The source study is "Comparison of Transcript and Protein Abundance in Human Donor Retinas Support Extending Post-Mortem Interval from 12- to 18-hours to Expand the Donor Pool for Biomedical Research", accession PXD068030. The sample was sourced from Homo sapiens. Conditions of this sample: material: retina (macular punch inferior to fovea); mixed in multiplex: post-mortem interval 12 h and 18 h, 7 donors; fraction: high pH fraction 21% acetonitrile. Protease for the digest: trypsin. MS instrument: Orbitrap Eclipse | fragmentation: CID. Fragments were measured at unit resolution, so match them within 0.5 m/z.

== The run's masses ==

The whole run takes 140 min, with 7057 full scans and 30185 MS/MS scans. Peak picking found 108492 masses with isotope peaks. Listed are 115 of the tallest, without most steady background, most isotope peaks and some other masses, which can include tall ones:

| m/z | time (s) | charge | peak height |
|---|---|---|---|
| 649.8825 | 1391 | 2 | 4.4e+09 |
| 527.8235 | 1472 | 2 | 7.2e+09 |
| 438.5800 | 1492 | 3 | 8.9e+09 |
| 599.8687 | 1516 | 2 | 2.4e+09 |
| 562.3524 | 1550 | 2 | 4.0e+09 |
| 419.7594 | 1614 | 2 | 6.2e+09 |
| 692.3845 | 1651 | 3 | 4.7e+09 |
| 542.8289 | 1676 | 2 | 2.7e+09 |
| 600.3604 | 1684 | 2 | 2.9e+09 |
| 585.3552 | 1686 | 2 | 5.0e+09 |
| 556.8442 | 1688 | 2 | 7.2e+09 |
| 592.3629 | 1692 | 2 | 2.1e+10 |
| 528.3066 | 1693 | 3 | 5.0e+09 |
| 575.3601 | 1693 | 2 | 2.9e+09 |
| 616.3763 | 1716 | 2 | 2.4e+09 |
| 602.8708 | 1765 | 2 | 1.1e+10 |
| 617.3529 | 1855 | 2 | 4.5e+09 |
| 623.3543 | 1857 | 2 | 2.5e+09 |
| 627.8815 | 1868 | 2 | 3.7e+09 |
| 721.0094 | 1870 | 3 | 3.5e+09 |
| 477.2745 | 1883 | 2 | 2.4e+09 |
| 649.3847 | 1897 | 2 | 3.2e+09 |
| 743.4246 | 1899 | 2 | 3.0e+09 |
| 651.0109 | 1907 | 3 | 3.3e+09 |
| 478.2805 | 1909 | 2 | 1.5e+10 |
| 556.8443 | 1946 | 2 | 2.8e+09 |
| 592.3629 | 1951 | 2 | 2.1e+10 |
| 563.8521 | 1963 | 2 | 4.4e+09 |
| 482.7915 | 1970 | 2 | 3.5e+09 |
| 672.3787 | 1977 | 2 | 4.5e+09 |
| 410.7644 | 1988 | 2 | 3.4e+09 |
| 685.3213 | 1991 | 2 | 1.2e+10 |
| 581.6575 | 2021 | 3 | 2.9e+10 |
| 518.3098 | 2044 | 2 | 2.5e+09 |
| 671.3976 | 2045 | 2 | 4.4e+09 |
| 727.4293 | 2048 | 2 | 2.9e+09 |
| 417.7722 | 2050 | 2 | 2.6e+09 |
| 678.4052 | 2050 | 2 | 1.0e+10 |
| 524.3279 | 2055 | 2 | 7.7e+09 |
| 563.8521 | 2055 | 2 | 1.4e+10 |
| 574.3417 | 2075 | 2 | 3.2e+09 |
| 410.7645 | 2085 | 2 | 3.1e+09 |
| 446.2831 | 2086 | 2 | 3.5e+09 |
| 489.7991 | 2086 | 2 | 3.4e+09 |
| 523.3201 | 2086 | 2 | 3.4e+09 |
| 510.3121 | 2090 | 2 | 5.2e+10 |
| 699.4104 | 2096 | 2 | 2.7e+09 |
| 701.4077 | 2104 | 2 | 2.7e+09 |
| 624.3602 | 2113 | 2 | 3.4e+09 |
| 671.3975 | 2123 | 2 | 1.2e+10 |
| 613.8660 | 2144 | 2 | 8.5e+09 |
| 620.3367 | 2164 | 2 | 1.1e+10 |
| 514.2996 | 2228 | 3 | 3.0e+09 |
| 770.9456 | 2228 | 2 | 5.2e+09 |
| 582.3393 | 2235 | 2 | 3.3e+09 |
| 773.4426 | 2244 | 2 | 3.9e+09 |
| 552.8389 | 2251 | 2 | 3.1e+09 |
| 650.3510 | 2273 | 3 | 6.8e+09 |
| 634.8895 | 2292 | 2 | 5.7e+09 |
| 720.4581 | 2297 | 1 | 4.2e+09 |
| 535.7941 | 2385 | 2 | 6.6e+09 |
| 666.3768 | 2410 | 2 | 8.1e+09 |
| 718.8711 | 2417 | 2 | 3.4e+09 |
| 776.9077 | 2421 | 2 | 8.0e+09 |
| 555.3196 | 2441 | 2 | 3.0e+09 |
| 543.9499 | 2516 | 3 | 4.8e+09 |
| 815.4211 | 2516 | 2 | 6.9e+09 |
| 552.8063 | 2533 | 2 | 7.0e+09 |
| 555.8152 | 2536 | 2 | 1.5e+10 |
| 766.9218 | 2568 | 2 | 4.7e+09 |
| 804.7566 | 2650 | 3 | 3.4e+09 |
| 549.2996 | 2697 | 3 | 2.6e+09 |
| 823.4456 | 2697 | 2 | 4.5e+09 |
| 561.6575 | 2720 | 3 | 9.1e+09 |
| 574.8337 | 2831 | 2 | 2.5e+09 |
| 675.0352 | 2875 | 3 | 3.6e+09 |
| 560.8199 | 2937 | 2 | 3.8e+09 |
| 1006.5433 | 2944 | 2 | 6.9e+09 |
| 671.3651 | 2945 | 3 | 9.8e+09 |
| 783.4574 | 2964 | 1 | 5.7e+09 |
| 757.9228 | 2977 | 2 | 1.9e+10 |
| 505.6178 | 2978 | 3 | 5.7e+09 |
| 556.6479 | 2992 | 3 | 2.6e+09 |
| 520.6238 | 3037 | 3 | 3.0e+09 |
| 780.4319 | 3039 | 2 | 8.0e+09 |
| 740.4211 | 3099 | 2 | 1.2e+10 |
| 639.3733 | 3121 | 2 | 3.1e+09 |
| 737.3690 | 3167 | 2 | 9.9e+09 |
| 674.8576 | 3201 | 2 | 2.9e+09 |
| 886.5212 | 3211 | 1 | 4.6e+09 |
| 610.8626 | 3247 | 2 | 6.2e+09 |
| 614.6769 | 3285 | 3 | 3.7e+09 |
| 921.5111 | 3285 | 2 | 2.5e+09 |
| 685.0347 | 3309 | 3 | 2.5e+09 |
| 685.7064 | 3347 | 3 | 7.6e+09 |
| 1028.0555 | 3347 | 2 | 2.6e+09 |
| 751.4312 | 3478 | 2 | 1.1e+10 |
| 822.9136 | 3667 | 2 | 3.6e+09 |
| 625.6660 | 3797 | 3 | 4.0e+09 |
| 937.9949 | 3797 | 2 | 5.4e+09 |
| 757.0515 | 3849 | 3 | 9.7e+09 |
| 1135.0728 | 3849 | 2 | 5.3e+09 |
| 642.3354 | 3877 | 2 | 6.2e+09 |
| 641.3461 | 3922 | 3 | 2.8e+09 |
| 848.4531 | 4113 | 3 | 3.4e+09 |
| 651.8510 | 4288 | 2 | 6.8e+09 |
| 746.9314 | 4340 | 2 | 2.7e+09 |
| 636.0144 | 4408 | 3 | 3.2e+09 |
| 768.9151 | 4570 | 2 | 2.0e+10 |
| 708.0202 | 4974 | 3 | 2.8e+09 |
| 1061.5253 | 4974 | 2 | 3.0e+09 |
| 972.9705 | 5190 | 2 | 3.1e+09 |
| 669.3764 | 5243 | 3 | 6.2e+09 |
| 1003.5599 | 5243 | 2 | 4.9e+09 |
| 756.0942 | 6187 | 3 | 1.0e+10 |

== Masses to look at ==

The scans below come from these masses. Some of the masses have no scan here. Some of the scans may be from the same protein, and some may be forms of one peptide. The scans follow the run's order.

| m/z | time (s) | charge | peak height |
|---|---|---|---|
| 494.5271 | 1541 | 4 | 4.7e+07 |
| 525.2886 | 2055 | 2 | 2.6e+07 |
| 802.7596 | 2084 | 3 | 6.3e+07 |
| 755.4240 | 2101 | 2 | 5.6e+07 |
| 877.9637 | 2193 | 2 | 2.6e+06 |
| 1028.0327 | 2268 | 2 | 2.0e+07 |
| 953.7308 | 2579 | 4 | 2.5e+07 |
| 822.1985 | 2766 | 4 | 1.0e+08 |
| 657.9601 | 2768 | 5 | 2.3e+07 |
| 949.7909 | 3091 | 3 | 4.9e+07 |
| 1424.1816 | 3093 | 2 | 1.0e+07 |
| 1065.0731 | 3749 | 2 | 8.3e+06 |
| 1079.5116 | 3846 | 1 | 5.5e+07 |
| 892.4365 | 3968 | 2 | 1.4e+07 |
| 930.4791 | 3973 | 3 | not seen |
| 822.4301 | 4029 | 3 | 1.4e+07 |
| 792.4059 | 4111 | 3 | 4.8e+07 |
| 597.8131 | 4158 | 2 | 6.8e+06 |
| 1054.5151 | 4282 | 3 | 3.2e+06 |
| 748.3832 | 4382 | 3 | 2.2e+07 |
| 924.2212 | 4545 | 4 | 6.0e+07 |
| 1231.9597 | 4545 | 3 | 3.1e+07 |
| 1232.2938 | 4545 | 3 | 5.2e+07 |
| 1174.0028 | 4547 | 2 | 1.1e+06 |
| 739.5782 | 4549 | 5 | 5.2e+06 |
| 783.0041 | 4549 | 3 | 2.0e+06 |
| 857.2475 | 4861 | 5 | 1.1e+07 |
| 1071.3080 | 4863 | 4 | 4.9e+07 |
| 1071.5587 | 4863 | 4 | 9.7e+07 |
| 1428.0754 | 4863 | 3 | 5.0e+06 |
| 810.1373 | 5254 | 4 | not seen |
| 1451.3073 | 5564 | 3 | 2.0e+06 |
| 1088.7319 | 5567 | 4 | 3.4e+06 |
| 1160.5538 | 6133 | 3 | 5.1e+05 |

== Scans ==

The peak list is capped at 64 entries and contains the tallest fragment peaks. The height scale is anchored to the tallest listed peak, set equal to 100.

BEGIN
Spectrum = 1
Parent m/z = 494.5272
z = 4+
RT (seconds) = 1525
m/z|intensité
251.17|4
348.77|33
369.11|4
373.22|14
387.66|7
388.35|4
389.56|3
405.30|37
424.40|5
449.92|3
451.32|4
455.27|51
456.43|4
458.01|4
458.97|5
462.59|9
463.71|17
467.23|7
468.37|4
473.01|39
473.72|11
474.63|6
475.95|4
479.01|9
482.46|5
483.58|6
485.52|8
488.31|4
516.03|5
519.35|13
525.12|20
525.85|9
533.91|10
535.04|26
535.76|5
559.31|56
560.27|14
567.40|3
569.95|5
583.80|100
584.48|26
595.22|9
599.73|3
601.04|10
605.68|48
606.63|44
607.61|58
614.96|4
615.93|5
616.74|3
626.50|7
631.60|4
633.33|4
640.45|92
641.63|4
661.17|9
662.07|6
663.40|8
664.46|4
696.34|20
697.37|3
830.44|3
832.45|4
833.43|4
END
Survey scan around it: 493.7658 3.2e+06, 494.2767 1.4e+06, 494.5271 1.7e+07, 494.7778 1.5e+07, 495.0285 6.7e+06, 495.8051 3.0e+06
Interpretation: [TMTpro]-K[TMTpro]GDQELHGEPTR (0.99)
Protein: Cell adhesion molecule 3 (CADM3, Q8N126)
Labelled peaks: 348.77 [y6^2+], 373.22 [y3], 405.30 [y7^2+], 455.27 [b3^2+], 473.01 [b7^3+], 519.35 [b4^2+], 533.91 [y9^2+], 535.04 [b9^3+], 559.31 [y5], 560.27 [y5 isotope], 583.80 [b5^2+], 601.04 [b11^3+], 640.45 [b6^2+], 696.34 [y6], 697.37 [y6 isotope]

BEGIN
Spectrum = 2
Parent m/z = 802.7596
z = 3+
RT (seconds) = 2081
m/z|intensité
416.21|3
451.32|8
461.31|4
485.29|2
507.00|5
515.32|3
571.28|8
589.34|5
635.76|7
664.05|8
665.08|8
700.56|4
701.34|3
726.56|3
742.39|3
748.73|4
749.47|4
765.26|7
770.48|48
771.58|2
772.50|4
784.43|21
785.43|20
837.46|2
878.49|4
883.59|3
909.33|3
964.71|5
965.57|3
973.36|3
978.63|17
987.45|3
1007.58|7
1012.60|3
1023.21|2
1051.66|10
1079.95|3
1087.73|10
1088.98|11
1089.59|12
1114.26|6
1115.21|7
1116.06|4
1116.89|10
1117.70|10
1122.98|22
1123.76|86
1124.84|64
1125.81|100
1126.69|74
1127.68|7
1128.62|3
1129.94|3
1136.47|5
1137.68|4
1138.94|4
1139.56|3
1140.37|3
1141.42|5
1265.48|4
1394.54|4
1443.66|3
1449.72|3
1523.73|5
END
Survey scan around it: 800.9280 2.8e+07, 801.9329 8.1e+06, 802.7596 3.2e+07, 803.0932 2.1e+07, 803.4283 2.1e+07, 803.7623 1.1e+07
Interpretation: [TMTpro]-GVQC[Carbamidomethyl]EEEEEEK[TMTpro]K[TMTpro] (0.99)
Protein: Gephyrin (GPHN, Q9NQX3)
Labelled peaks: 451.32 [y1], 461.31 [b2], 589.34 [b3], 700.56 [y6^2+], 749.47 [b4], 878.49 [b5], 883.59 [y2], 978.63 [b11^2+], 1007.58 [b6], 1012.60 [y3], 1023.21 [y11^2+], 1123.76 [y4-H2O], 1124.84 [y4-H2O isotope], 1136.47 [b7], 1265.48 [b8], 1394.54 [b9], 1523.73 [b10]

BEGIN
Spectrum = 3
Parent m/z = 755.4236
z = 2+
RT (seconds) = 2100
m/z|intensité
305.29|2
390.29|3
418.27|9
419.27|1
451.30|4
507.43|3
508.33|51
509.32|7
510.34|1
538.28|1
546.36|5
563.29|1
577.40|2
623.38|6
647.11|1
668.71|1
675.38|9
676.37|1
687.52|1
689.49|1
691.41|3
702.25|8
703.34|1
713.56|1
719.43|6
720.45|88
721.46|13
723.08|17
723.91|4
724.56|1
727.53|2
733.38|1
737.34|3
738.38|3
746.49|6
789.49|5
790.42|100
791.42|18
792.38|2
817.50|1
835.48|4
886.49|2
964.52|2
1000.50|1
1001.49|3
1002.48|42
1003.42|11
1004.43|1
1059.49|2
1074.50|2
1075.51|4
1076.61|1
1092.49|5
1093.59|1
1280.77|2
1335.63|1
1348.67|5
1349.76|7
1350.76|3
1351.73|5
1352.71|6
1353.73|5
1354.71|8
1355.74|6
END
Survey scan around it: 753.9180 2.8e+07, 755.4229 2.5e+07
Interpretation: [TMTpro]-IQEDPN[Deamidated]GK[TMTpro] (0.98)
Protein: Cell adhesion molecule 3 (CADM3, Q8N126)
Labelled peaks: 390.29 [a1], 418.27 [b1], 419.27 [b1 isotope], 451.30 [y1], 508.33 [y2], 509.32 [y2 isotope], 546.36 [b2], 623.38 [y3], 675.38 [b3], 676.37 [b3 isotope], 720.45 [y4], 721.46 [y4 isotope], 746.49 [prec-H2O^2+], 790.42 [b4], 791.42 [b4 isotope], 835.48 [y5], 964.52 [y6], 1002.48 [b6], 1003.42 [b6 isotope], 1059.49 [b7], 1074.50 [y7-H2O], 1075.51 [y7-NH3], 1076.61 [y7-NH3 isotope], 1092.49 [y7], 1093.59 [y7 isotope]

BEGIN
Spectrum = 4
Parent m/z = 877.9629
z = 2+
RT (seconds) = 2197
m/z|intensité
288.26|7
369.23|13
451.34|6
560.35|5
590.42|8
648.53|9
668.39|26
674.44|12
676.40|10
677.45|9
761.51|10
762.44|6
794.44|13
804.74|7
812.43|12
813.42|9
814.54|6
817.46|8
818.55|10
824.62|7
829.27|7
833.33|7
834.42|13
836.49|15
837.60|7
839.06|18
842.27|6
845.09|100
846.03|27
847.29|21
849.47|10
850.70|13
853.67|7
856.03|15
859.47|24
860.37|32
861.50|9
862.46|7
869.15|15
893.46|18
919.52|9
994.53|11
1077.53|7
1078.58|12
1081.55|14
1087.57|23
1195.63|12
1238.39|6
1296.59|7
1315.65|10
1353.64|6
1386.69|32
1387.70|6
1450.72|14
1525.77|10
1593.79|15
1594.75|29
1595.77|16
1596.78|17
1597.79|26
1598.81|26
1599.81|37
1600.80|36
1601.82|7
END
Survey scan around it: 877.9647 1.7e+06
Interpretation: [TMTpro]-PGTNSTGPAPMAPPR (0.99)
Protein: Transcription intermediary factor 1-beta (TRIM28, Q13263)
Labelled peaks: 369.23 [y3], 560.35 [b3], 668.39 [y6], 674.44 [b4], 761.51 [b5], 762.44 [b5 isotope], 834.42 [a6], 836.49 [y8], 837.60 [y8 isotope], 862.46 [b6], 869.15 [prec-H2O^2+], 893.46 [y9], 919.52 [b7], 994.53 [y10], 1081.55 [y11], 1087.57 [b9], 1195.63 [y12], 1296.59 [y13], 1315.65 [b11], 1353.64 [y14], 1386.69 [b12], 1387.70 [b12 isotope]

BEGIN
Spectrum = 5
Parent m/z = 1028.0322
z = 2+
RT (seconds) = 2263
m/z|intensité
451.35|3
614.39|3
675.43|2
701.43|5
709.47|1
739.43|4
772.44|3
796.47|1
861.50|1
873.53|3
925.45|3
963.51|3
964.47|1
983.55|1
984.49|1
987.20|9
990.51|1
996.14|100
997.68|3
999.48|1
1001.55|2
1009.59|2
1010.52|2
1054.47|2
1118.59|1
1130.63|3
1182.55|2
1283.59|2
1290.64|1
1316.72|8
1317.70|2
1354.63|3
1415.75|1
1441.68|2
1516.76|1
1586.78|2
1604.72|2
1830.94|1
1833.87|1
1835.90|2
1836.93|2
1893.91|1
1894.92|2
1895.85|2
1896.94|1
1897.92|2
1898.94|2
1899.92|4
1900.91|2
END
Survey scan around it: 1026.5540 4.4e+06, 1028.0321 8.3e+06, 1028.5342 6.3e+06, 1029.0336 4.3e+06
Interpretation: [TMTpro]-SM[Oxidation]TVGEEQTASYK[TMTpro] (0.99)
Protein: Isoform 3 of Microtubule-associated protein 4 (MAP4, P27816-3)
Labelled peaks: 451.35 [y1], 614.39 [y2], 701.43 [y3], 739.43 [b4], 772.44 [y4], 796.47 [b5], 873.53 [y5], 925.45 [b6], 1001.55 [y6], 1054.47 [b7], 1130.63 [y7], 1182.55 [b8], 1283.59 [b9], 1316.72 [y9], 1317.70 [y9 isotope], 1354.63 [b10], 1441.68 [b11], 1586.78 [b12-H2O], 1604.72 [b12]

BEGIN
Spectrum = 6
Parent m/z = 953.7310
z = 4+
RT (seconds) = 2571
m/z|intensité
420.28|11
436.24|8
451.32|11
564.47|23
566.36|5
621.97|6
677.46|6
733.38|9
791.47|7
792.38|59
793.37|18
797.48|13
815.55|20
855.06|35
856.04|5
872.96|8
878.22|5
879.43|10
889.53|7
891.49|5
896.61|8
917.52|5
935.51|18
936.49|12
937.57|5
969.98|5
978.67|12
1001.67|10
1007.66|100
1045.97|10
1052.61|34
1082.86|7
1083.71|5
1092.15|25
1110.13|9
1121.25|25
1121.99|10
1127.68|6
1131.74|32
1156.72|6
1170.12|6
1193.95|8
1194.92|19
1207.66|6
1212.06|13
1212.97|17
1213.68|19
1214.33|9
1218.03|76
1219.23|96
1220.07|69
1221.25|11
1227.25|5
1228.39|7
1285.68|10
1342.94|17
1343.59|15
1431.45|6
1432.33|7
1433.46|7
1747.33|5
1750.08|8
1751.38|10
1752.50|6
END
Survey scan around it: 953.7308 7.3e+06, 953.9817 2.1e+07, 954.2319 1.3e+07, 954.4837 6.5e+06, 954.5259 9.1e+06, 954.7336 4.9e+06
Interpretation: [TMTpro]-N[Deamidated]GSLDSPGK[TMTpro]QDTEEDEEEDEK[TMTpro]DK[TMTpro] (0.95)
Protein: Nuclear migration protein nudC (NUDC, Q9Y266)
Labelled peaks: 420.28 [b1], 451.32 [y1], 564.47 [b3 or y4^2+], 566.36 [y2], 621.97 [y5^2+], 677.46 [b4], 733.38 [b9^2+], 792.38 [b5], 793.37 [b5 isotope], 797.48 [b10^2+], 815.55 [y8^2+], 855.06 [b11^2+], 872.96 [y9^2+], 879.43 [b6], 896.61 [b12-H2O^2+], 969.98 [b13^2+], 978.67 [y17^3+], 1007.66 [y18^3+], 1045.97 [y19^3+], 1052.61 [y12^2+], 1092.15 [b15^2+], 1110.13 [y13^2+], 1121.25 [b22^3+], 1127.68 [y4], 1131.74 [y22^3+], 1156.72 [b16^2+], 1212.06 [b17-H2O^2+], 1285.68 [b18^2+], 1342.94 [b19^2+]

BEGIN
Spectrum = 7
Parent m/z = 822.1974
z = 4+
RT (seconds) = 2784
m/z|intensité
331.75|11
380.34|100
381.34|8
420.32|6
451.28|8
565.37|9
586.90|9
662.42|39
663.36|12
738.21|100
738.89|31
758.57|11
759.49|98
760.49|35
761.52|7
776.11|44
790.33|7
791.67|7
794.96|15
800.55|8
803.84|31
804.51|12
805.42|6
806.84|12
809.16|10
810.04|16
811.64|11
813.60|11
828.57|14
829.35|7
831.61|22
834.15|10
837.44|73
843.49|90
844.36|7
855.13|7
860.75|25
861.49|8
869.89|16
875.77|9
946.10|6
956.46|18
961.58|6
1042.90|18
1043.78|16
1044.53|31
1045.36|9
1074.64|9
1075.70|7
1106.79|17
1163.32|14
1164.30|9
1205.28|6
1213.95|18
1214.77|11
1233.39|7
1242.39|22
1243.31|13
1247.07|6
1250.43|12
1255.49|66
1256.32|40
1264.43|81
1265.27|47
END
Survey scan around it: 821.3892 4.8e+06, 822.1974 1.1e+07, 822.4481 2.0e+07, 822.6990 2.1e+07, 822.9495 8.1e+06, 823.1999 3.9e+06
Interpretation: [TMTpro]-DGIARPEEGRPVVSGTGNDITTPPNK[TMTpro] (0.90)
Protein: Isoform 3 of Microtubule-associated protein 4 (MAP4, P27816-3)
Labelled peaks: 380.34 [y4^2+], 420.32 [b1], 451.28 [y1], 565.37 [y2], 586.90 [b8^2+], 662.42 [y3], 663.36 [y3 isotope], 738.21 [b19^3+], 759.49 [y4], 760.49 [y4 isotope], 776.11 [b20^3+], 800.55 [b5-NH3], 803.84 [y13^2+], 860.75 [y5], 875.77 [b14-H2O^2+ or b23^3+], 946.10 [b25^3+], 956.46 [y25^3+], 961.58 [y6], 1074.64 [y7], 1075.70 [y7 isotope], 1106.79 [b19^2+], 1163.32 [b20^2+], 1213.95 [b21^2+], 1255.49 [b22-H2O^2+], 1264.43 [b22^2+]

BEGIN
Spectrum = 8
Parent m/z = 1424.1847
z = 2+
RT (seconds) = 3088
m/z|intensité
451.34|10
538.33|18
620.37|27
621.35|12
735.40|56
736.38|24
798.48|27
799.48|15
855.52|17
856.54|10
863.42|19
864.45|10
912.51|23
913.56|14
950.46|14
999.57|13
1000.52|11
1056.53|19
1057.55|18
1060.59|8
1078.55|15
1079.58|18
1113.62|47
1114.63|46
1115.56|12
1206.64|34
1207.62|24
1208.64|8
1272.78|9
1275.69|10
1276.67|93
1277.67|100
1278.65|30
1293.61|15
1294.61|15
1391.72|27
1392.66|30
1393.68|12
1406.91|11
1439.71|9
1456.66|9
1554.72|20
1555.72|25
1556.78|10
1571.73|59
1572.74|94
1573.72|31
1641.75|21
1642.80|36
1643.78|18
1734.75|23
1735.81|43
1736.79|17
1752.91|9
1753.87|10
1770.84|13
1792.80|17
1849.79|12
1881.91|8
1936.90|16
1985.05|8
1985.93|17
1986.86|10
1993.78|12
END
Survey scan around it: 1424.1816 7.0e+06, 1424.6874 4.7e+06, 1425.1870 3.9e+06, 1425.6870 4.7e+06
Interpretation: [TMTpro]-SIDDQSQQSYDYGGSGGPYSK[TMTpro] (0.99)
Protein: Protein YIPF5 (YIPF5, Q969M3)
Labelled peaks: 451.34 [y1], 538.33 [y2], 620.37 [b3], 621.35 [b3 isotope], 735.40 [b4], 736.38 [b4 isotope], 798.48 [y4], 799.48 [y4 isotope], 855.52 [y5], 856.54 [y5 isotope], 863.42 [b5], 864.45 [b5 isotope], 912.51 [y6], 913.56 [y6 isotope], 950.46 [b6], 999.57 [y7], 1056.53 [y8], 1060.59 [b7-H2O], 1078.55 [b7], 1113.62 [y9], 1206.64 [b8], 1207.62 [b8 isotope], 1275.69 [b9-H2O], 1276.67 [y10], 1293.61 [b9], 1294.61 [b9 isotope], 1391.72 [y11], 1439.71 [b10-NH3], 1456.66 [b10], 1554.72 [y12], 1571.73 [b11], 1641.75 [y13], 1734.75 [b12], 1752.91 [y14-NH3], 1753.87 [y14-NH3 isotope], 1985.05 [y16]

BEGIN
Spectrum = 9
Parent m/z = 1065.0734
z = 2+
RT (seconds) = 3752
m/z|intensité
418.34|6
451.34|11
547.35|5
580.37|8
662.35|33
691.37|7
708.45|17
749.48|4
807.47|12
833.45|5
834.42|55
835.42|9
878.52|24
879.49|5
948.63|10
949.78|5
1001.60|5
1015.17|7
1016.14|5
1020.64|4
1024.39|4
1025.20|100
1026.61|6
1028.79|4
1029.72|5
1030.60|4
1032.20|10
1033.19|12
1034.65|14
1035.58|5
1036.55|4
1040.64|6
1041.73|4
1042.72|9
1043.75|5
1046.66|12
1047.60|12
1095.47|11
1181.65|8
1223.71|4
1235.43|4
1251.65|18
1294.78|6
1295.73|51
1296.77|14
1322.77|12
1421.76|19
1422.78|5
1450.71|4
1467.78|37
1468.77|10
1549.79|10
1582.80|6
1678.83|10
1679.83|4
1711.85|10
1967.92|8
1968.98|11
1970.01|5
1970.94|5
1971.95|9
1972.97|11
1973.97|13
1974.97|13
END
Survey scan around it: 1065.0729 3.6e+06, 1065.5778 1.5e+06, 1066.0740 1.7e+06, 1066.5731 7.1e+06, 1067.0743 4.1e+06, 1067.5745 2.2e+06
Interpretation: [TMTpro]-IEDGN[Deamidated]NFGVAVQEK[TMTpro] (0.75); or [TMTpro]-IEDGNN[Deamidated]FGVAVQEK[TMTpro] (0.25)
These differ only in where the modification sits.
Protein: Proteasome activator complex subunit 1 (PSME1, Q06323)
Labelled peaks for the leading candidate: 418.34 [b1], 451.34 [y1], 547.35 [b2], 580.37 [y2], 662.35 [b3], 708.45 [y3], 807.47 [y4], 834.42 [b5], 835.42 [b5 isotope], 878.52 [y5], 879.49 [y5 isotope], 948.63 [b6], 949.78 [b6 isotope], 1034.65 [y7], 1035.58 [y7 isotope], 1095.47 [b7], 1181.65 [y8], 1223.71 [a9], 1251.65 [b9], 1295.73 [y9], 1296.77 [y9 isotope], 1322.77 [b10], 1421.76 [b11], 1422.78 [b11 isotope], 1450.71 [y11-NH3], 1467.78 [y11], 1468.77 [y11 isotope], 1549.79 [b12], 1582.80 [y12], 1678.83 [b13], 1679.83 [b13 isotope], 1711.85 [y13]

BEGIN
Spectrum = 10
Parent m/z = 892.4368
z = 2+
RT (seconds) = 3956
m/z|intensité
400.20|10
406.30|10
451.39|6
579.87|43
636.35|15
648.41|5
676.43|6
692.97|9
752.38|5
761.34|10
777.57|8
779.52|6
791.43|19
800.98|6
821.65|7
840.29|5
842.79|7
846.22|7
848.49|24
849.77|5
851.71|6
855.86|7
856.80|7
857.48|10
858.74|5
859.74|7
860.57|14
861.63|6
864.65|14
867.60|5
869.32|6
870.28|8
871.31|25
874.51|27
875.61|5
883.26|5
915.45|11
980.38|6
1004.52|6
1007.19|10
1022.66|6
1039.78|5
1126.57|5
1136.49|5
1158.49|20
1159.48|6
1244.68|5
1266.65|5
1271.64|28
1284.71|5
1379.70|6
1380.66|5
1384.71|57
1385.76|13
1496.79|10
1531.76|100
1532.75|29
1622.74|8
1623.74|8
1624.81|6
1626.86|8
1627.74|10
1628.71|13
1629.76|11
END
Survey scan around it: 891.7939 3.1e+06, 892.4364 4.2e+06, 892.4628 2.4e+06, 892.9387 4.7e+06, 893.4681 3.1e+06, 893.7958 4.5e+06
Interpretation: [TMTpro]-TC[Carbamidomethyl]EGYNEIIFPH (0.99)
Protein: Sorting nexin-27 (SNX27, Q96L92)
Labelled peaks: 400.20 [y3], 406.30 [b1], 752.38 [b4], 915.45 [b5], 1158.49 [b7], 1159.48 [b7 isotope], 1271.64 [b8], 1384.71 [b9], 1385.76 [b9 isotope], 1531.76 [b10], 1532.75 [b10 isotope], 1628.71 [b11], 1629.76 [b11 isotope]

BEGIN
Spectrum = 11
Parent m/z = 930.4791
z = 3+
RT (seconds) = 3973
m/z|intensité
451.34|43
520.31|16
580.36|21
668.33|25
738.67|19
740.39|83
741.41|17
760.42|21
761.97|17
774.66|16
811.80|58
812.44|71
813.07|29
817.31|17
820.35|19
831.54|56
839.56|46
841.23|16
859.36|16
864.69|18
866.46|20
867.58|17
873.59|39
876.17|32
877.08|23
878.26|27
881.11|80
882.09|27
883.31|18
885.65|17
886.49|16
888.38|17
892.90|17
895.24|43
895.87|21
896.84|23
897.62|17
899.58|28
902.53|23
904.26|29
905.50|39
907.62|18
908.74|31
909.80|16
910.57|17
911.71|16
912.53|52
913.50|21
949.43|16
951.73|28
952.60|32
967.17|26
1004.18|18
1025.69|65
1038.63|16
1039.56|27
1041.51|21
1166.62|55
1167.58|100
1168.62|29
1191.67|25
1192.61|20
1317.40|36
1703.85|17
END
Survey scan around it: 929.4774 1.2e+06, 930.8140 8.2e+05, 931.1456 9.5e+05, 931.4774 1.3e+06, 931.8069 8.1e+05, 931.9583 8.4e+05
Interpretation: [TMTpro]-M[Oxidation]TANSVLEPGN[Deamidated]SEVSLVC[Carbamidomethyl]EK[TMTpro] (0.75)
Protein: RNA-binding protein RO60 (RO60, P10155), if the peptide is right
Labelled peaks: 451.34 [y1], 520.31 [y6^2+], 580.36 [y2], 740.39 [y3], 741.41 [y3 isotope], 761.97 [b12^2+], 812.44 [y12^2+], 839.56 [y4], 876.17 [b14^2+], 910.57 [b15-H2O^2+], 952.60 [y5], 967.17 [b16-H2O^2+], 1025.69 [b17^2+], 1039.56 [y6], 1166.62 [b8]

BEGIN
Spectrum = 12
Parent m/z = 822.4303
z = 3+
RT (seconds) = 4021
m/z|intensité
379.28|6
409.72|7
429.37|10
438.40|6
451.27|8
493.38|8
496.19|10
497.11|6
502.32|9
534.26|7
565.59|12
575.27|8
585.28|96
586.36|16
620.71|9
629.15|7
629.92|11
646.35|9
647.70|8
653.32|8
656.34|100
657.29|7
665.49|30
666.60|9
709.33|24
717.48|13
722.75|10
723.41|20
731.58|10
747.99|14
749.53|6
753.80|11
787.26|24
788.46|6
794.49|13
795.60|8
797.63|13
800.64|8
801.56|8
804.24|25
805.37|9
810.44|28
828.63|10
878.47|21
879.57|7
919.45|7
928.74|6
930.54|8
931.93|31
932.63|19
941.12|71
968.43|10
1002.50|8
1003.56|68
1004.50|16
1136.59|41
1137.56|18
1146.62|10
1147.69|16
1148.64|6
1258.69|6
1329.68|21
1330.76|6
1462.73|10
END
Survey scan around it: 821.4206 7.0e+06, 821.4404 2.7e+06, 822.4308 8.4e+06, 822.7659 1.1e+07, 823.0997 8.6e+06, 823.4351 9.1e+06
Interpretation: [TMTpro]-GAAAAATGQPGTAPAGTPGAPPLAGM (0.90)
Protein: Transcription intermediary factor 1-beta (TRIM28, Q13263)
Labelled peaks: 409.72 [b7^2+], 438.40 [b8^2+], 502.32 [b9^2+], 575.27 [b4], 585.28 [y6], 586.36 [y6 isotope], 646.35 [b5], 656.34 [y7], 657.29 [y7 isotope], 665.49 [b13^2+], 717.48 [b6], 749.53 [b15^2+], 810.44 [y9], 828.63 [b17^2+], 931.93 [b20-H2O^2+], 941.12 [b20^2+], 968.43 [y11], 1003.56 [b9], 1004.50 [b9 isotope], 1136.59 [y13], 1137.56 [y13 isotope], 1258.69 [b12], 1329.68 [b13], 1330.76 [b13 isotope], 1462.73 [y17]

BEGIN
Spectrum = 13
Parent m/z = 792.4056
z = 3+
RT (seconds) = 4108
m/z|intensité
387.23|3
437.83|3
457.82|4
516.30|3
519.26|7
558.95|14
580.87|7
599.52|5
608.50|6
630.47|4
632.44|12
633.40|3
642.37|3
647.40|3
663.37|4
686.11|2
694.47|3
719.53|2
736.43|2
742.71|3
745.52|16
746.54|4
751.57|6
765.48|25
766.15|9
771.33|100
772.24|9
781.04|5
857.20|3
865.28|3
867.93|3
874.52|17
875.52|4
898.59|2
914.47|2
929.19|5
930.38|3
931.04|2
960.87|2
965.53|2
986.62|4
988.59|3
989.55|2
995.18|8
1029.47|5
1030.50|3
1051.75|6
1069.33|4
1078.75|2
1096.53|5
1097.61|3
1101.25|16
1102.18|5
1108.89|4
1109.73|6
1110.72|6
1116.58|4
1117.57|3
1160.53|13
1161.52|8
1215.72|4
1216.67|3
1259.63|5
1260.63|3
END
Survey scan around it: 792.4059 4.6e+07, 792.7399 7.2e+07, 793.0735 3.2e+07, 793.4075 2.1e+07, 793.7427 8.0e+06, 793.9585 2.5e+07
Interpretation: [TMTpro]-VDILENQVMDNHM[Oxidation]ELVR (0.98)
Protein: Glutathione S-transferase Mu 5 (GSTM5, P46439)
Labelled peaks: 387.23 [y3], 516.30 [y4], 519.26 [b2], 558.95 [b7^2+], 580.87 [y9^2+], 630.47 [y10^2+], 632.44 [b3], 633.40 [b3 isotope], 663.37 [y5], 694.47 [y11^2+], 745.52 [b4], 746.54 [b4 isotope], 751.57 [y12^2+], 874.52 [b5], 875.52 [b5 isotope], 914.47 [y7], 988.59 [b6], 989.55 [b6 isotope], 995.18 [b14^2+], 1029.47 [y8], 1030.50 [y8 isotope], 1101.25 [b16^2+], 1116.58 [b7], 1117.57 [b7 isotope], 1160.53 [y9], 1161.52 [y9 isotope], 1215.72 [b8], 1216.67 [b8 isotope], 1259.63 [y10], 1260.63 [y10 isotope]

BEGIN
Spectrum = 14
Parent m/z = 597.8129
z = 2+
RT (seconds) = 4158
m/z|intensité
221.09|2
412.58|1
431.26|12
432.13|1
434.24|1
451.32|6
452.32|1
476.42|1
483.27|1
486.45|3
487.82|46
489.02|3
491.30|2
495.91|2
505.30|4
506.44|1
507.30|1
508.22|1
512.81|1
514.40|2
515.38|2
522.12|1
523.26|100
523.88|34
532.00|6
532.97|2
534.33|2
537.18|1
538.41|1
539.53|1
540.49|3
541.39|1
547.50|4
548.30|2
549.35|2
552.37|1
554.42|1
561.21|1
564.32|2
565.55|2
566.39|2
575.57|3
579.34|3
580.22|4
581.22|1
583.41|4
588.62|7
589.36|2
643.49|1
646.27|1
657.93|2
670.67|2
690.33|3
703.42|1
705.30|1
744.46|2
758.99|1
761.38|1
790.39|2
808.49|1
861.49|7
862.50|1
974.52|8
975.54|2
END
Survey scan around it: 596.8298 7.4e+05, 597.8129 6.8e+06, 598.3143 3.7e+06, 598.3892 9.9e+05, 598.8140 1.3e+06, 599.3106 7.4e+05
Interpretation: [TMTpro]-EAPGMALAM (0.80)
Protein: Gephyrin (GPHN, Q9NQX3), if the peptide is right
Labelled peaks: 505.30 [b2], 506.44 [b2 isotope], 690.33 [y7], 790.39 [b5], 861.49 [b6], 862.50 [b6 isotope], 974.52 [b7], 975.54 [b7 isotope]

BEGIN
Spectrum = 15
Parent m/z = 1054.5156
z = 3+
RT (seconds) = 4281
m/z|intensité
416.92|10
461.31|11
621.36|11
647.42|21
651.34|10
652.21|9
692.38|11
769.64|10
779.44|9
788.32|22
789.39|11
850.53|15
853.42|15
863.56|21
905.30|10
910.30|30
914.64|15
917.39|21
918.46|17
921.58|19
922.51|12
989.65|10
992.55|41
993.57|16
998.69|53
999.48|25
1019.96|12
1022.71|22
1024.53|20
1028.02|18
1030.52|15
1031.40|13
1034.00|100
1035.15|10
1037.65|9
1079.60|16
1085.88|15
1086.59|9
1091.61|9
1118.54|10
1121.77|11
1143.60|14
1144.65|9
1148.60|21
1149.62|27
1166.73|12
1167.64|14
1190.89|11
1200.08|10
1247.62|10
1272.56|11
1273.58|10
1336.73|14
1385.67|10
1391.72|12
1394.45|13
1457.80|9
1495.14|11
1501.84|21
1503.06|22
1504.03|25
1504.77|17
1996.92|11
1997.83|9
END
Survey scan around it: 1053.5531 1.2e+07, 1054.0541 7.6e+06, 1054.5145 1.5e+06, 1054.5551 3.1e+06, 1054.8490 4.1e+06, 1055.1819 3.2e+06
Interpretation: [TMTpro]-ASASASAAASSPAGGGAEALELLEHC[Carbamidomethyl]GVC[Carbamidomethyl]R (0.99)
Protein: Transcription intermediary factor 1-beta (TRIM28, Q13263)
Labelled peaks: 461.31 [b8^2+], 621.36 [b4], 651.34 [y5], 692.38 [b5], 779.44 [b6], 788.32 [y6], 789.39 [y6 isotope], 850.53 [b7], 853.42 [b18^2+], 914.64 [y17^2+], 917.39 [y7], 921.58 [b8], 922.51 [b8 isotope], 989.65 [y19-H2O^2+], 992.55 [b9], 993.57 [b9 isotope], 998.69 [y19^2+], 1030.52 [y8], 1079.60 [b10], 1085.88 [y21^2+], 1143.60 [y9], 1144.65 [y9 isotope], 1148.60 [b11-H2O], 1166.73 [b11], 1272.56 [y10], 1273.58 [y10 isotope], 1385.67 [y11], 1391.72 [b14]

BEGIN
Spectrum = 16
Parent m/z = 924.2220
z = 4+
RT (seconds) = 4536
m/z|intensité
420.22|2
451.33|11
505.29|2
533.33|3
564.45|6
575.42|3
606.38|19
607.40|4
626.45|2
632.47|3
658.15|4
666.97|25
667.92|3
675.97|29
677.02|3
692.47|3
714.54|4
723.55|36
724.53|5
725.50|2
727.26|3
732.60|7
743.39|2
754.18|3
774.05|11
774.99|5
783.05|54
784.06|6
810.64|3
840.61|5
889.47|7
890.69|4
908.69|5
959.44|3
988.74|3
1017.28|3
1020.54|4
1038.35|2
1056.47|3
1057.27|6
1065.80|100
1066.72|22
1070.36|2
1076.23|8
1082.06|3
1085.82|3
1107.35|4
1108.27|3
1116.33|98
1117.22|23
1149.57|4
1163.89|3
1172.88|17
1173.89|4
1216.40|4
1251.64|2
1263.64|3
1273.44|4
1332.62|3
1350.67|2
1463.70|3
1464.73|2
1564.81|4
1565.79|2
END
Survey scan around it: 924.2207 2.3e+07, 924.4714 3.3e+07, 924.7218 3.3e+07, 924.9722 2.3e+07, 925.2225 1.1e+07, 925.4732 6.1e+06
Interpretation: [TMTpro]-EATPGEMENSITPGC[Carbamidomethyl]PVIGVVNDNSEQLK[TMTpro] (0.99)
Protein: Isoform 3 of Microtubule-associated protein 4 (MAP4, P27816-3)
Labelled peaks: 451.33 [y1], 505.29 [b2], 564.45 [y2], 606.38 [b3], 607.40 [b3 isotope], 626.45 [y8^2+], 666.97 [y9-H2O^2+ or b10-H2O^2+], 675.97 [y9^2+ or b10^2+], 692.47 [y3], 774.05 [b12-H2O^2+], 783.05 [b12^2+], 889.47 [b6], 1017.28 [y16^2+], 1020.54 [b7], 1065.80 [y17^2+], 1116.33 [y18^2+], 1149.57 [b8], 1172.88 [y19^2+ or b20^2+], 1216.40 [y20^2+], 1251.64 [y8], 1263.64 [b9], 1273.44 [y21^2+], 1332.62 [b10-H2O], 1463.70 [b11], 1464.73 [b11 isotope], 1564.81 [b12]

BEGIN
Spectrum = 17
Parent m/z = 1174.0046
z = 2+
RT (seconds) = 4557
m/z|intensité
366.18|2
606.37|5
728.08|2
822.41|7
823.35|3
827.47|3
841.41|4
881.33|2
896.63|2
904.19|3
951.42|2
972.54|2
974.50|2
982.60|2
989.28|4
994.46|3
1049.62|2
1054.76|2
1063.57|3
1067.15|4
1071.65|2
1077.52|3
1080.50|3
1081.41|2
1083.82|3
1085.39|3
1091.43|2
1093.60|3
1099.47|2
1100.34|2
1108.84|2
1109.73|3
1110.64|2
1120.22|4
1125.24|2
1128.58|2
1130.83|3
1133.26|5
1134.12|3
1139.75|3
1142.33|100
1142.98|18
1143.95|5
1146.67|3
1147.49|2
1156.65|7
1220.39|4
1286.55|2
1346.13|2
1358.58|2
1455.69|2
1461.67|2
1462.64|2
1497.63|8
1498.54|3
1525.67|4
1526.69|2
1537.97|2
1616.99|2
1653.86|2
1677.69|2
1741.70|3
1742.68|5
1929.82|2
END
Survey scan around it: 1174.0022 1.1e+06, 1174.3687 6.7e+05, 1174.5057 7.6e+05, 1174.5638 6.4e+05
Interpretation: [TMTpro]-WDTDEEGM[Oxidation]AFC[Carbamidomethyl]FEYAR (0.90)
Protein: Sorting nexin-27 (SNX27, Q96L92)
Labelled peaks: 606.37 [b2], 822.41 [b4], 823.35 [b4 isotope], 827.47 [y6-H2O], 951.42 [b5], 974.50 [y7-H2O], 1063.57 [y8], 1080.50 [b6], 1081.41 [b6 isotope], 1525.67 [y12], 1526.69 [y12 isotope], 1741.70 [y14]

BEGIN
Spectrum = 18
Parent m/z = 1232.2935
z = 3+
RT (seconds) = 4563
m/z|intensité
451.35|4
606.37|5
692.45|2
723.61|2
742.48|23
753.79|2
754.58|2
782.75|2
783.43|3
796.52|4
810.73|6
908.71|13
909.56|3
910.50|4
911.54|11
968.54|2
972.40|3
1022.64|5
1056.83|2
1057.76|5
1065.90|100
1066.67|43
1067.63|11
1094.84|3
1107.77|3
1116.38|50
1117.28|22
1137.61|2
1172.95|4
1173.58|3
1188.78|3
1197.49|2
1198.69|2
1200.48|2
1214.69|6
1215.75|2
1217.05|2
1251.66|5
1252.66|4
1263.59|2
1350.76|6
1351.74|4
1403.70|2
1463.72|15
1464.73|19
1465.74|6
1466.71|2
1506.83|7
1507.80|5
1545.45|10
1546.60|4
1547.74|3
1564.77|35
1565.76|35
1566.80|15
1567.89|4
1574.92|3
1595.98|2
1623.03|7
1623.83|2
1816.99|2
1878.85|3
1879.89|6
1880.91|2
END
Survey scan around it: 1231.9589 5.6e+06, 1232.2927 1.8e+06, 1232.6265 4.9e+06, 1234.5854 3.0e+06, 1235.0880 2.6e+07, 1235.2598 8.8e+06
Interpretation: [TMTpro]-EATPGEMENSITPGC[Carbamidomethyl]PVIGVVNDNSEQLK[TMTpro] via the M+1 peak (0.70); or [TMTpro]-EATPGEMENSITPGC[Carbamidomethyl]PVIGVVN[Deamidated]DNSEQLK[TMTpro] (0.25)
Deamidation and a 13C precursor both add about 1 Da.
Protein: Isoform 3 of Microtubule-associated protein 4 (MAP4, P27816-3)
Labelled peaks for the leading candidate: 451.35 [y1], 606.37 [b3], 692.45 [y3], 742.48 [b5-H2O], 908.71 [y14^2+ or y5], 1022.64 [y6], 1065.90 [y17^2+], 1116.38 [y18^2+], 1137.61 [y7], 1251.66 [y8], 1252.66 [y8 isotope], 1263.59 [b9], 1463.72 [b11], 1506.83 [y11], 1507.80 [y11 isotope], 1564.77 [b12], 1878.85 [b15]

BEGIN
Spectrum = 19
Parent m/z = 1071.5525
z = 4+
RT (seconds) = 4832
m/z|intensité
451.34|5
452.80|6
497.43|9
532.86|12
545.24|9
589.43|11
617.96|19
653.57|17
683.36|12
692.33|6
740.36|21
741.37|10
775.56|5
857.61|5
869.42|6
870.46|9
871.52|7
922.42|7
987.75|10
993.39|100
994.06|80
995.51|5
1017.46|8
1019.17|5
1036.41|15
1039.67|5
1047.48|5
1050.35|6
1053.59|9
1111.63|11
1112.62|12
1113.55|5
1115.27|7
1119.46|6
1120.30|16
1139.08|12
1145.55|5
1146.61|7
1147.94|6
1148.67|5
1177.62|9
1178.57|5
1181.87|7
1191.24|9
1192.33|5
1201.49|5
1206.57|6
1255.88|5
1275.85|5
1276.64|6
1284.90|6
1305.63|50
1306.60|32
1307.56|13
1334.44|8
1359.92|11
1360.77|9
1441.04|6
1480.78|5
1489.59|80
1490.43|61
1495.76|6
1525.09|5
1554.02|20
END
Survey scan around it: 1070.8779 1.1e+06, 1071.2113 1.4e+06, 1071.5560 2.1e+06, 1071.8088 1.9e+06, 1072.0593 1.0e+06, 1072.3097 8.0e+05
Interpretation: none found

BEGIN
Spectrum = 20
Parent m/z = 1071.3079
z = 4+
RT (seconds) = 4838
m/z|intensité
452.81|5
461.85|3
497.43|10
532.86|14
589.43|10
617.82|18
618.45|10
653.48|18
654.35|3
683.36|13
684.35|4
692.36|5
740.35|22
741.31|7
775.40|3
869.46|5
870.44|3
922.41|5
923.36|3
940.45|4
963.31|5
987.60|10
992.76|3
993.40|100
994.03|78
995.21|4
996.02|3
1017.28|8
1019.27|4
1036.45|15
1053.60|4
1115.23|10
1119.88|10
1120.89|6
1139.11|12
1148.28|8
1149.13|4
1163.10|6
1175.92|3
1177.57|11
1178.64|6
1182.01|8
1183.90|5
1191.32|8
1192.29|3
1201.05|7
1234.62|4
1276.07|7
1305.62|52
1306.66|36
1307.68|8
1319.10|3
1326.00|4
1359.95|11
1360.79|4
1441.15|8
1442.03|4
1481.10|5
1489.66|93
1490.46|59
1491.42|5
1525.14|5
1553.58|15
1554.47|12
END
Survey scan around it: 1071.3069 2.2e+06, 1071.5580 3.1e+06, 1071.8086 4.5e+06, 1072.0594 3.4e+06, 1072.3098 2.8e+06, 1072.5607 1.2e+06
Interpretation: [TMTpro]-EEETEAAIGAPPTATEGPETK[TMTpro]PVLMALAEGPGAEGPR (0.90)
Protein: Transcription intermediary factor 1-beta (TRIM28, Q13263)
Labelled peaks: 497.43 [b6^2+], 532.86 [b7^2+], 589.43 [b8^2+], 617.82 [b9^2+], 653.48 [b10^2+], 683.36 [y7], 684.35 [y7 isotope], 692.36 [b3], 740.35 [y8], 741.31 [y8 isotope], 869.46 [y9], 870.44 [y9 isotope], 940.45 [y10], 993.40 [b6 or y27^3+], 1017.28 [y28^3+], 1036.45 [y11-NH3 or a7], 1053.60 [y11], 1177.57 [b8], 1178.64 [b8 isotope], 1191.32 [y21^2+], 1234.62 [b9], 1305.62 [b10], 1306.66 [b10 isotope], 1359.95 [b21^2+], 1489.66 [y27^2+], 1553.58 [y29^2+]

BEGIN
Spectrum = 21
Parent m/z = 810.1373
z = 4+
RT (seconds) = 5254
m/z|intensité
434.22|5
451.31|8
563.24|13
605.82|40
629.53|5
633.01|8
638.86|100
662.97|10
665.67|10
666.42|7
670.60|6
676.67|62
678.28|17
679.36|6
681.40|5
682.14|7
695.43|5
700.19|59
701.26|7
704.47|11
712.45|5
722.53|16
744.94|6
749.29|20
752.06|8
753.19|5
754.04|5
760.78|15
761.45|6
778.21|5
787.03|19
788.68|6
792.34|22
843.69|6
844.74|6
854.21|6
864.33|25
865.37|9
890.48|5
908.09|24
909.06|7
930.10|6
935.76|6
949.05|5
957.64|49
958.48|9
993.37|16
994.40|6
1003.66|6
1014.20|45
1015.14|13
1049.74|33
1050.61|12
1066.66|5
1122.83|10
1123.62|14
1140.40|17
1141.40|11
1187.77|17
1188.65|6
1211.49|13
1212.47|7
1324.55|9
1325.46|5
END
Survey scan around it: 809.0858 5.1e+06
Interpretation: [TMTpro]-LHAC[Carbamidomethyl]TEEGQLENQVIAFEWDEMQR (0.99)
Protein: Sorting nexin-27 (SNX27, Q96L92)
Labelled peaks: 434.22 [y3], 563.24 [y4], 662.97 [y10^2+], 665.67 [b9^2+], 678.28 [y5], 679.36 [y5 isotope], 712.45 [y11^2+], 722.53 [b10^2+], 787.03 [b11^2+], 864.33 [y6], 865.37 [y6 isotope], 908.09 [b13^2+], 957.64 [b14^2+], 993.37 [y7], 994.40 [y7 isotope], 1014.20 [b15^2+], 1049.74 [b16^2+], 1140.40 [y8], 1141.40 [y8 isotope], 1187.77 [b18^2+], 1211.49 [y9], 1212.47 [y9 isotope], 1324.55 [y10], 1325.46 [y10 isotope]

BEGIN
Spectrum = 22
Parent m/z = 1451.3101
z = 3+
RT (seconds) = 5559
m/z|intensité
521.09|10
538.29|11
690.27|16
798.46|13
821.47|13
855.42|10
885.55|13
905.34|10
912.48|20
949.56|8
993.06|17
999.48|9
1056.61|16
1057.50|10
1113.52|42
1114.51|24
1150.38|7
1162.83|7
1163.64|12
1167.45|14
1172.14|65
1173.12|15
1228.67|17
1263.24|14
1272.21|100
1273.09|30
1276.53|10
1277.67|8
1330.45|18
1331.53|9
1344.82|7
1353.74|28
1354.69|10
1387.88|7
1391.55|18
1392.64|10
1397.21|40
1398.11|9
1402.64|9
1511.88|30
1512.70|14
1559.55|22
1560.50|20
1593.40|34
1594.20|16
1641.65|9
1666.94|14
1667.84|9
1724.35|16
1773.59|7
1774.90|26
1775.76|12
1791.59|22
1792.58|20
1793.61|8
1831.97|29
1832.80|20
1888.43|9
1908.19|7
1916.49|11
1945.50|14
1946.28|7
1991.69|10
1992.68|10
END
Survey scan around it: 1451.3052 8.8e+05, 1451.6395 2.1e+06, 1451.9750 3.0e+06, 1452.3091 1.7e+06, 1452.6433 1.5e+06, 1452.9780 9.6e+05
Relative to scan 8, the neutral mass is about 1504.55 Da heavier. Shared peaks include that scan's y5, y6, y7, y8, y9, y10, y11 and y13.
Interpretation: [Acetyl]-SGFENLNTDFYQTSYSIDDQSQQSYDYGGSGGPYSK[TMTpro] (0.99)
Protein: Protein YIPF5 (YIPF5, Q969M3)
Labelled peaks: 538.29 [y2], 690.27 [b6], 798.46 [y4], 821.47 [y13^2+], 855.42 [y5], 885.55 [y14^2+], 905.34 [b8], 912.48 [y6], 949.56 [y15^2+], 993.06 [y16^2+], 999.48 [y7], 1056.61 [y8], 1057.50 [y8 isotope], 1113.52 [y9], 1150.38 [b10-NH3], 1162.83 [y19-H2O^2+], 1167.45 [b10], 1172.14 [y19^2+], 1228.67 [y20^2+], 1263.24 [y21-H2O^2+], 1272.21 [y21^2+], 1276.53 [y10], 1277.67 [y10 isotope], 1330.45 [b11], 1331.53 [b11 isotope], 1344.82 [y22-H2O^2+], 1353.74 [y22^2+], 1387.88 [y23-H2O^2+], 1391.55 [y11], 1392.64 [y11 isotope], 1397.21 [y23^2+], 1511.88 [y25^2+], 1559.55 [b13], 1560.50 [b13 isotope], 1593.40 [y26^2+], 1641.65 [y13], 1666.94 [y27^2+], 1724.35 [y28^2+], 1774.90 [y29^2+], 1791.59 [b15-H2O], 1792.58 [b15-H2O isotope], 1831.97 [y30^2+], 1888.43 [y31^2+], 1908.19 [b34^2+], 1945.50 [y32^2+], 1991.69 [b17-H2O], 1992.68 [b17-H2O isotope]

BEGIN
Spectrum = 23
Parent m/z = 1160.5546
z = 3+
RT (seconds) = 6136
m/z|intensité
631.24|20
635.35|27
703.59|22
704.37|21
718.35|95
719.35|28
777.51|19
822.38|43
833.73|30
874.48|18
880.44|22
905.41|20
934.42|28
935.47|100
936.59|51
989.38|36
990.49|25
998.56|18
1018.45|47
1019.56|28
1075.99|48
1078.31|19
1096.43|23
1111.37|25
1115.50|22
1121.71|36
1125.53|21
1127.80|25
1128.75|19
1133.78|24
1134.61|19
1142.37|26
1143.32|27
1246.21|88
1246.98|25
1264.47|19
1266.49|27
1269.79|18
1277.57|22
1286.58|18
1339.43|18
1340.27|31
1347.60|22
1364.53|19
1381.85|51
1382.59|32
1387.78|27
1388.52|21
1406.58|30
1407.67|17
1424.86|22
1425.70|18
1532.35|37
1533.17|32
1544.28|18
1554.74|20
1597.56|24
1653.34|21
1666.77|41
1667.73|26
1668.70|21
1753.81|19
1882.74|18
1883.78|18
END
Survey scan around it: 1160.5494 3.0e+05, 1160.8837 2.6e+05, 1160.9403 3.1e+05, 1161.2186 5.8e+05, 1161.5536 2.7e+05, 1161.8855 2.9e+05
Interpretation: [TMTpro]-VIGESDIMQEFLSESDENYN[Deamidated]GVSDVELR (0.90)
Protein: Sorting nexin-27 (SNX27, Q96L92)
Labelled peaks: 631.24 [y5], 718.35 [y6], 719.35 [y6 isotope], 874.48 [y8], 905.41 [b6], 989.38 [y9], 1018.45 [b7], 1019.56 [b7 isotope], 1246.21 [b19^2+], 1266.49 [y11], 1277.57 [b9], 1381.85 [b22^2+], 1406.58 [b10], 1407.67 [b10 isotope], 1532.35 [b25^2+], 1597.56 [y14], 1653.34 [b27^2+], 1666.77 [b12], 1667.73 [b12 isotope], 1753.81 [b13], 1882.74 [b14], 1883.78 [b14 isotope]

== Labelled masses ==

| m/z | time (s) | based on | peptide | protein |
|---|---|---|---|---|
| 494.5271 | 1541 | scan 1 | [TMTpro]-K[TMTpro]GDQELHGEPTR | CADM3 |
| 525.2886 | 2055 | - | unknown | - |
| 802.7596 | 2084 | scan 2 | [TMTpro]-GVQC[Carbamidomethyl]EEEEEEK[TMTpro]K[TMTpro] | GPHN |
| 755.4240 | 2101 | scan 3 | [TMTpro]-IQEDPN[Deamidated]GK[TMTpro] | CADM3 |
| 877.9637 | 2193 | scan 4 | [TMTpro]-PGTNSTGPAPMAPPR | TRIM28 |
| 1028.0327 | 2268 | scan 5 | [TMTpro]-SM[Oxidation]TVGEEQTASYK[TMTpro] | MAP4 |
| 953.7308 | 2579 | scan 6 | [TMTpro]-N[Deamidated]GSLDSPGK[TMTpro]QDTEEDEEEDEK[TMTpro]DK[TMTpro] | NUDC |
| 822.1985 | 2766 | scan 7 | [TMTpro]-DGIARPEEGRPVVSGTGNDITTPPNK[TMTpro] | MAP4 |
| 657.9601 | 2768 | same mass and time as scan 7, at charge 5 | [TMTpro]-DGIARPEEGRPVVSGTGNDITTPPNK[TMTpro] | MAP4 |
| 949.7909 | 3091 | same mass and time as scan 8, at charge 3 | [TMTpro]-SIDDQSQQSYDYGGSGGPYSK[TMTpro] | YIPF5 |
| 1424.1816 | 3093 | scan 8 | [TMTpro]-SIDDQSQQSYDYGGSGGPYSK[TMTpro] | YIPF5 |
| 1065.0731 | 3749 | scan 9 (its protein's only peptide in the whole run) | [TMTpro]-IEDGN[Deamidated]NFGVAVQEK[TMTpro] (site uncertain) | PSME1 (rests on one peptide) |
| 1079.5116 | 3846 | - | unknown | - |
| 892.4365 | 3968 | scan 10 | [TMTpro]-TC[Carbamidomethyl]EGYNEIIFPH | SNX27 |
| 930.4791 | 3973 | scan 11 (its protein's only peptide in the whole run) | [TMTpro]-M[Oxidation]TANSVLEPGN[Deamidated]SEVSLVC[Carbamidomethyl]EK[TMTpro] (uncertain) | RO60, if the peptide is right (rests on one peptide) |
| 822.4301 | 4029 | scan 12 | [TMTpro]-GAAAAATGQPGTAPAGTPGAPPLAGM | TRIM28 |
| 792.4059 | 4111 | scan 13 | [TMTpro]-VDILENQVMDNHM[Oxidation]ELVR | GSTM5 |
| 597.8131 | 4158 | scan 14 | [TMTpro]-EAPGMALAM (uncertain) | GPHN, if the peptide is right |
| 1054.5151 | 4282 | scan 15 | [TMTpro]-ASASASAAASSPAGGGAEALELLEHC[Carbamidomethyl]GVC[Carbamidomethyl]R | TRIM28 |
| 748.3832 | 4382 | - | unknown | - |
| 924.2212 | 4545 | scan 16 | [TMTpro]-EATPGEMENSITPGC[Carbamidomethyl]PVIGVVNDNSEQLK[TMTpro] | MAP4 |
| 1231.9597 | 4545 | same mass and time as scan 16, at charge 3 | [TMTpro]-EATPGEMENSITPGC[Carbamidomethyl]PVIGVVNDNSEQLK[TMTpro] | MAP4 |
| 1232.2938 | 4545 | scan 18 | [TMTpro]-EATPGEMENSITPGC[Carbamidomethyl]PVIGVVNDNSEQLK[TMTpro] via the M+1 peak (uncertain) | MAP4 |
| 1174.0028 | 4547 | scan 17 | [TMTpro]-WDTDEEGM[Oxidation]AFC[Carbamidomethyl]FEYAR | SNX27 |
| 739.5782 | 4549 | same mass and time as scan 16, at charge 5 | [TMTpro]-EATPGEMENSITPGC[Carbamidomethyl]PVIGVVNDNSEQLK[TMTpro] | MAP4 |
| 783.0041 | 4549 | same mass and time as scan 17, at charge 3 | [TMTpro]-WDTDEEGM[Oxidation]AFC[Carbamidomethyl]FEYAR | SNX27 |
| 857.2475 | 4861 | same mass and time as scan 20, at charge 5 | [TMTpro]-EEETEAAIGAPPTATEGPETK[TMTpro]PVLMALAEGPGAEGPR | TRIM28 |
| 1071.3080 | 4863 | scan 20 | [TMTpro]-EEETEAAIGAPPTATEGPETK[TMTpro]PVLMALAEGPGAEGPR | TRIM28 |
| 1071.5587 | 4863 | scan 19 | unknown | - |
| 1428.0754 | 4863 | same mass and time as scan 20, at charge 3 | [TMTpro]-EEETEAAIGAPPTATEGPETK[TMTpro]PVLMALAEGPGAEGPR | TRIM28 |
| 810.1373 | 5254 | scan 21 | [TMTpro]-LHAC[Carbamidomethyl]TEEGQLENQVIAFEWDEMQR | SNX27 |
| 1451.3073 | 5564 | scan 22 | [Acetyl]-SGFENLNTDFYQTSYSIDDQSQQSYDYGGSGGPYSK[TMTpro] | YIPF5 |
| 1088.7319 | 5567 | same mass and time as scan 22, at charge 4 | [Acetyl]-SGFENLNTDFYQTSYSIDDQSQQSYDYGGSGGPYSK[TMTpro] | YIPF5 |
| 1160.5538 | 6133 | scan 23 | [TMTpro]-VIGESDIMQEFLSESDENYN[Deamidated]GVSDVELR | SNX27 |

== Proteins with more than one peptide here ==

- Scans 1 and 3: 2 peptides of Cell adhesion molecule 3 (CADM3, Q8N126). These scans cover residues 167-186 of its 398 residues.
- Scans 4, 12, 15 and 20: 4 peptides of Transcription intermediary factor 1-beta (TRIM28, Q13263). These scans cover residues 40-69, 413-427, 525-550 and 555-591 of its 835 residues.
- Scans 5, 7, 16 and 18: 3 peptides of Isoform 3 of Microtubule-associated protein 4 (MAP4, P27816-3). These scans cover residues 200-228, 356-368 and 489-514 of its 539 residues.
- Scans 8 and 22: 2 peptides of Protein YIPF5 (YIPF5, Q969M3). These scans cover residues 2-37 of its 257 residues.
- Scans 10, 17, 21 and 23: 4 peptides of Sorting nexin-27 (SNX27, Q96L92). These scans cover residues 251-278, 420-431 and 453-492 of its 541 residues.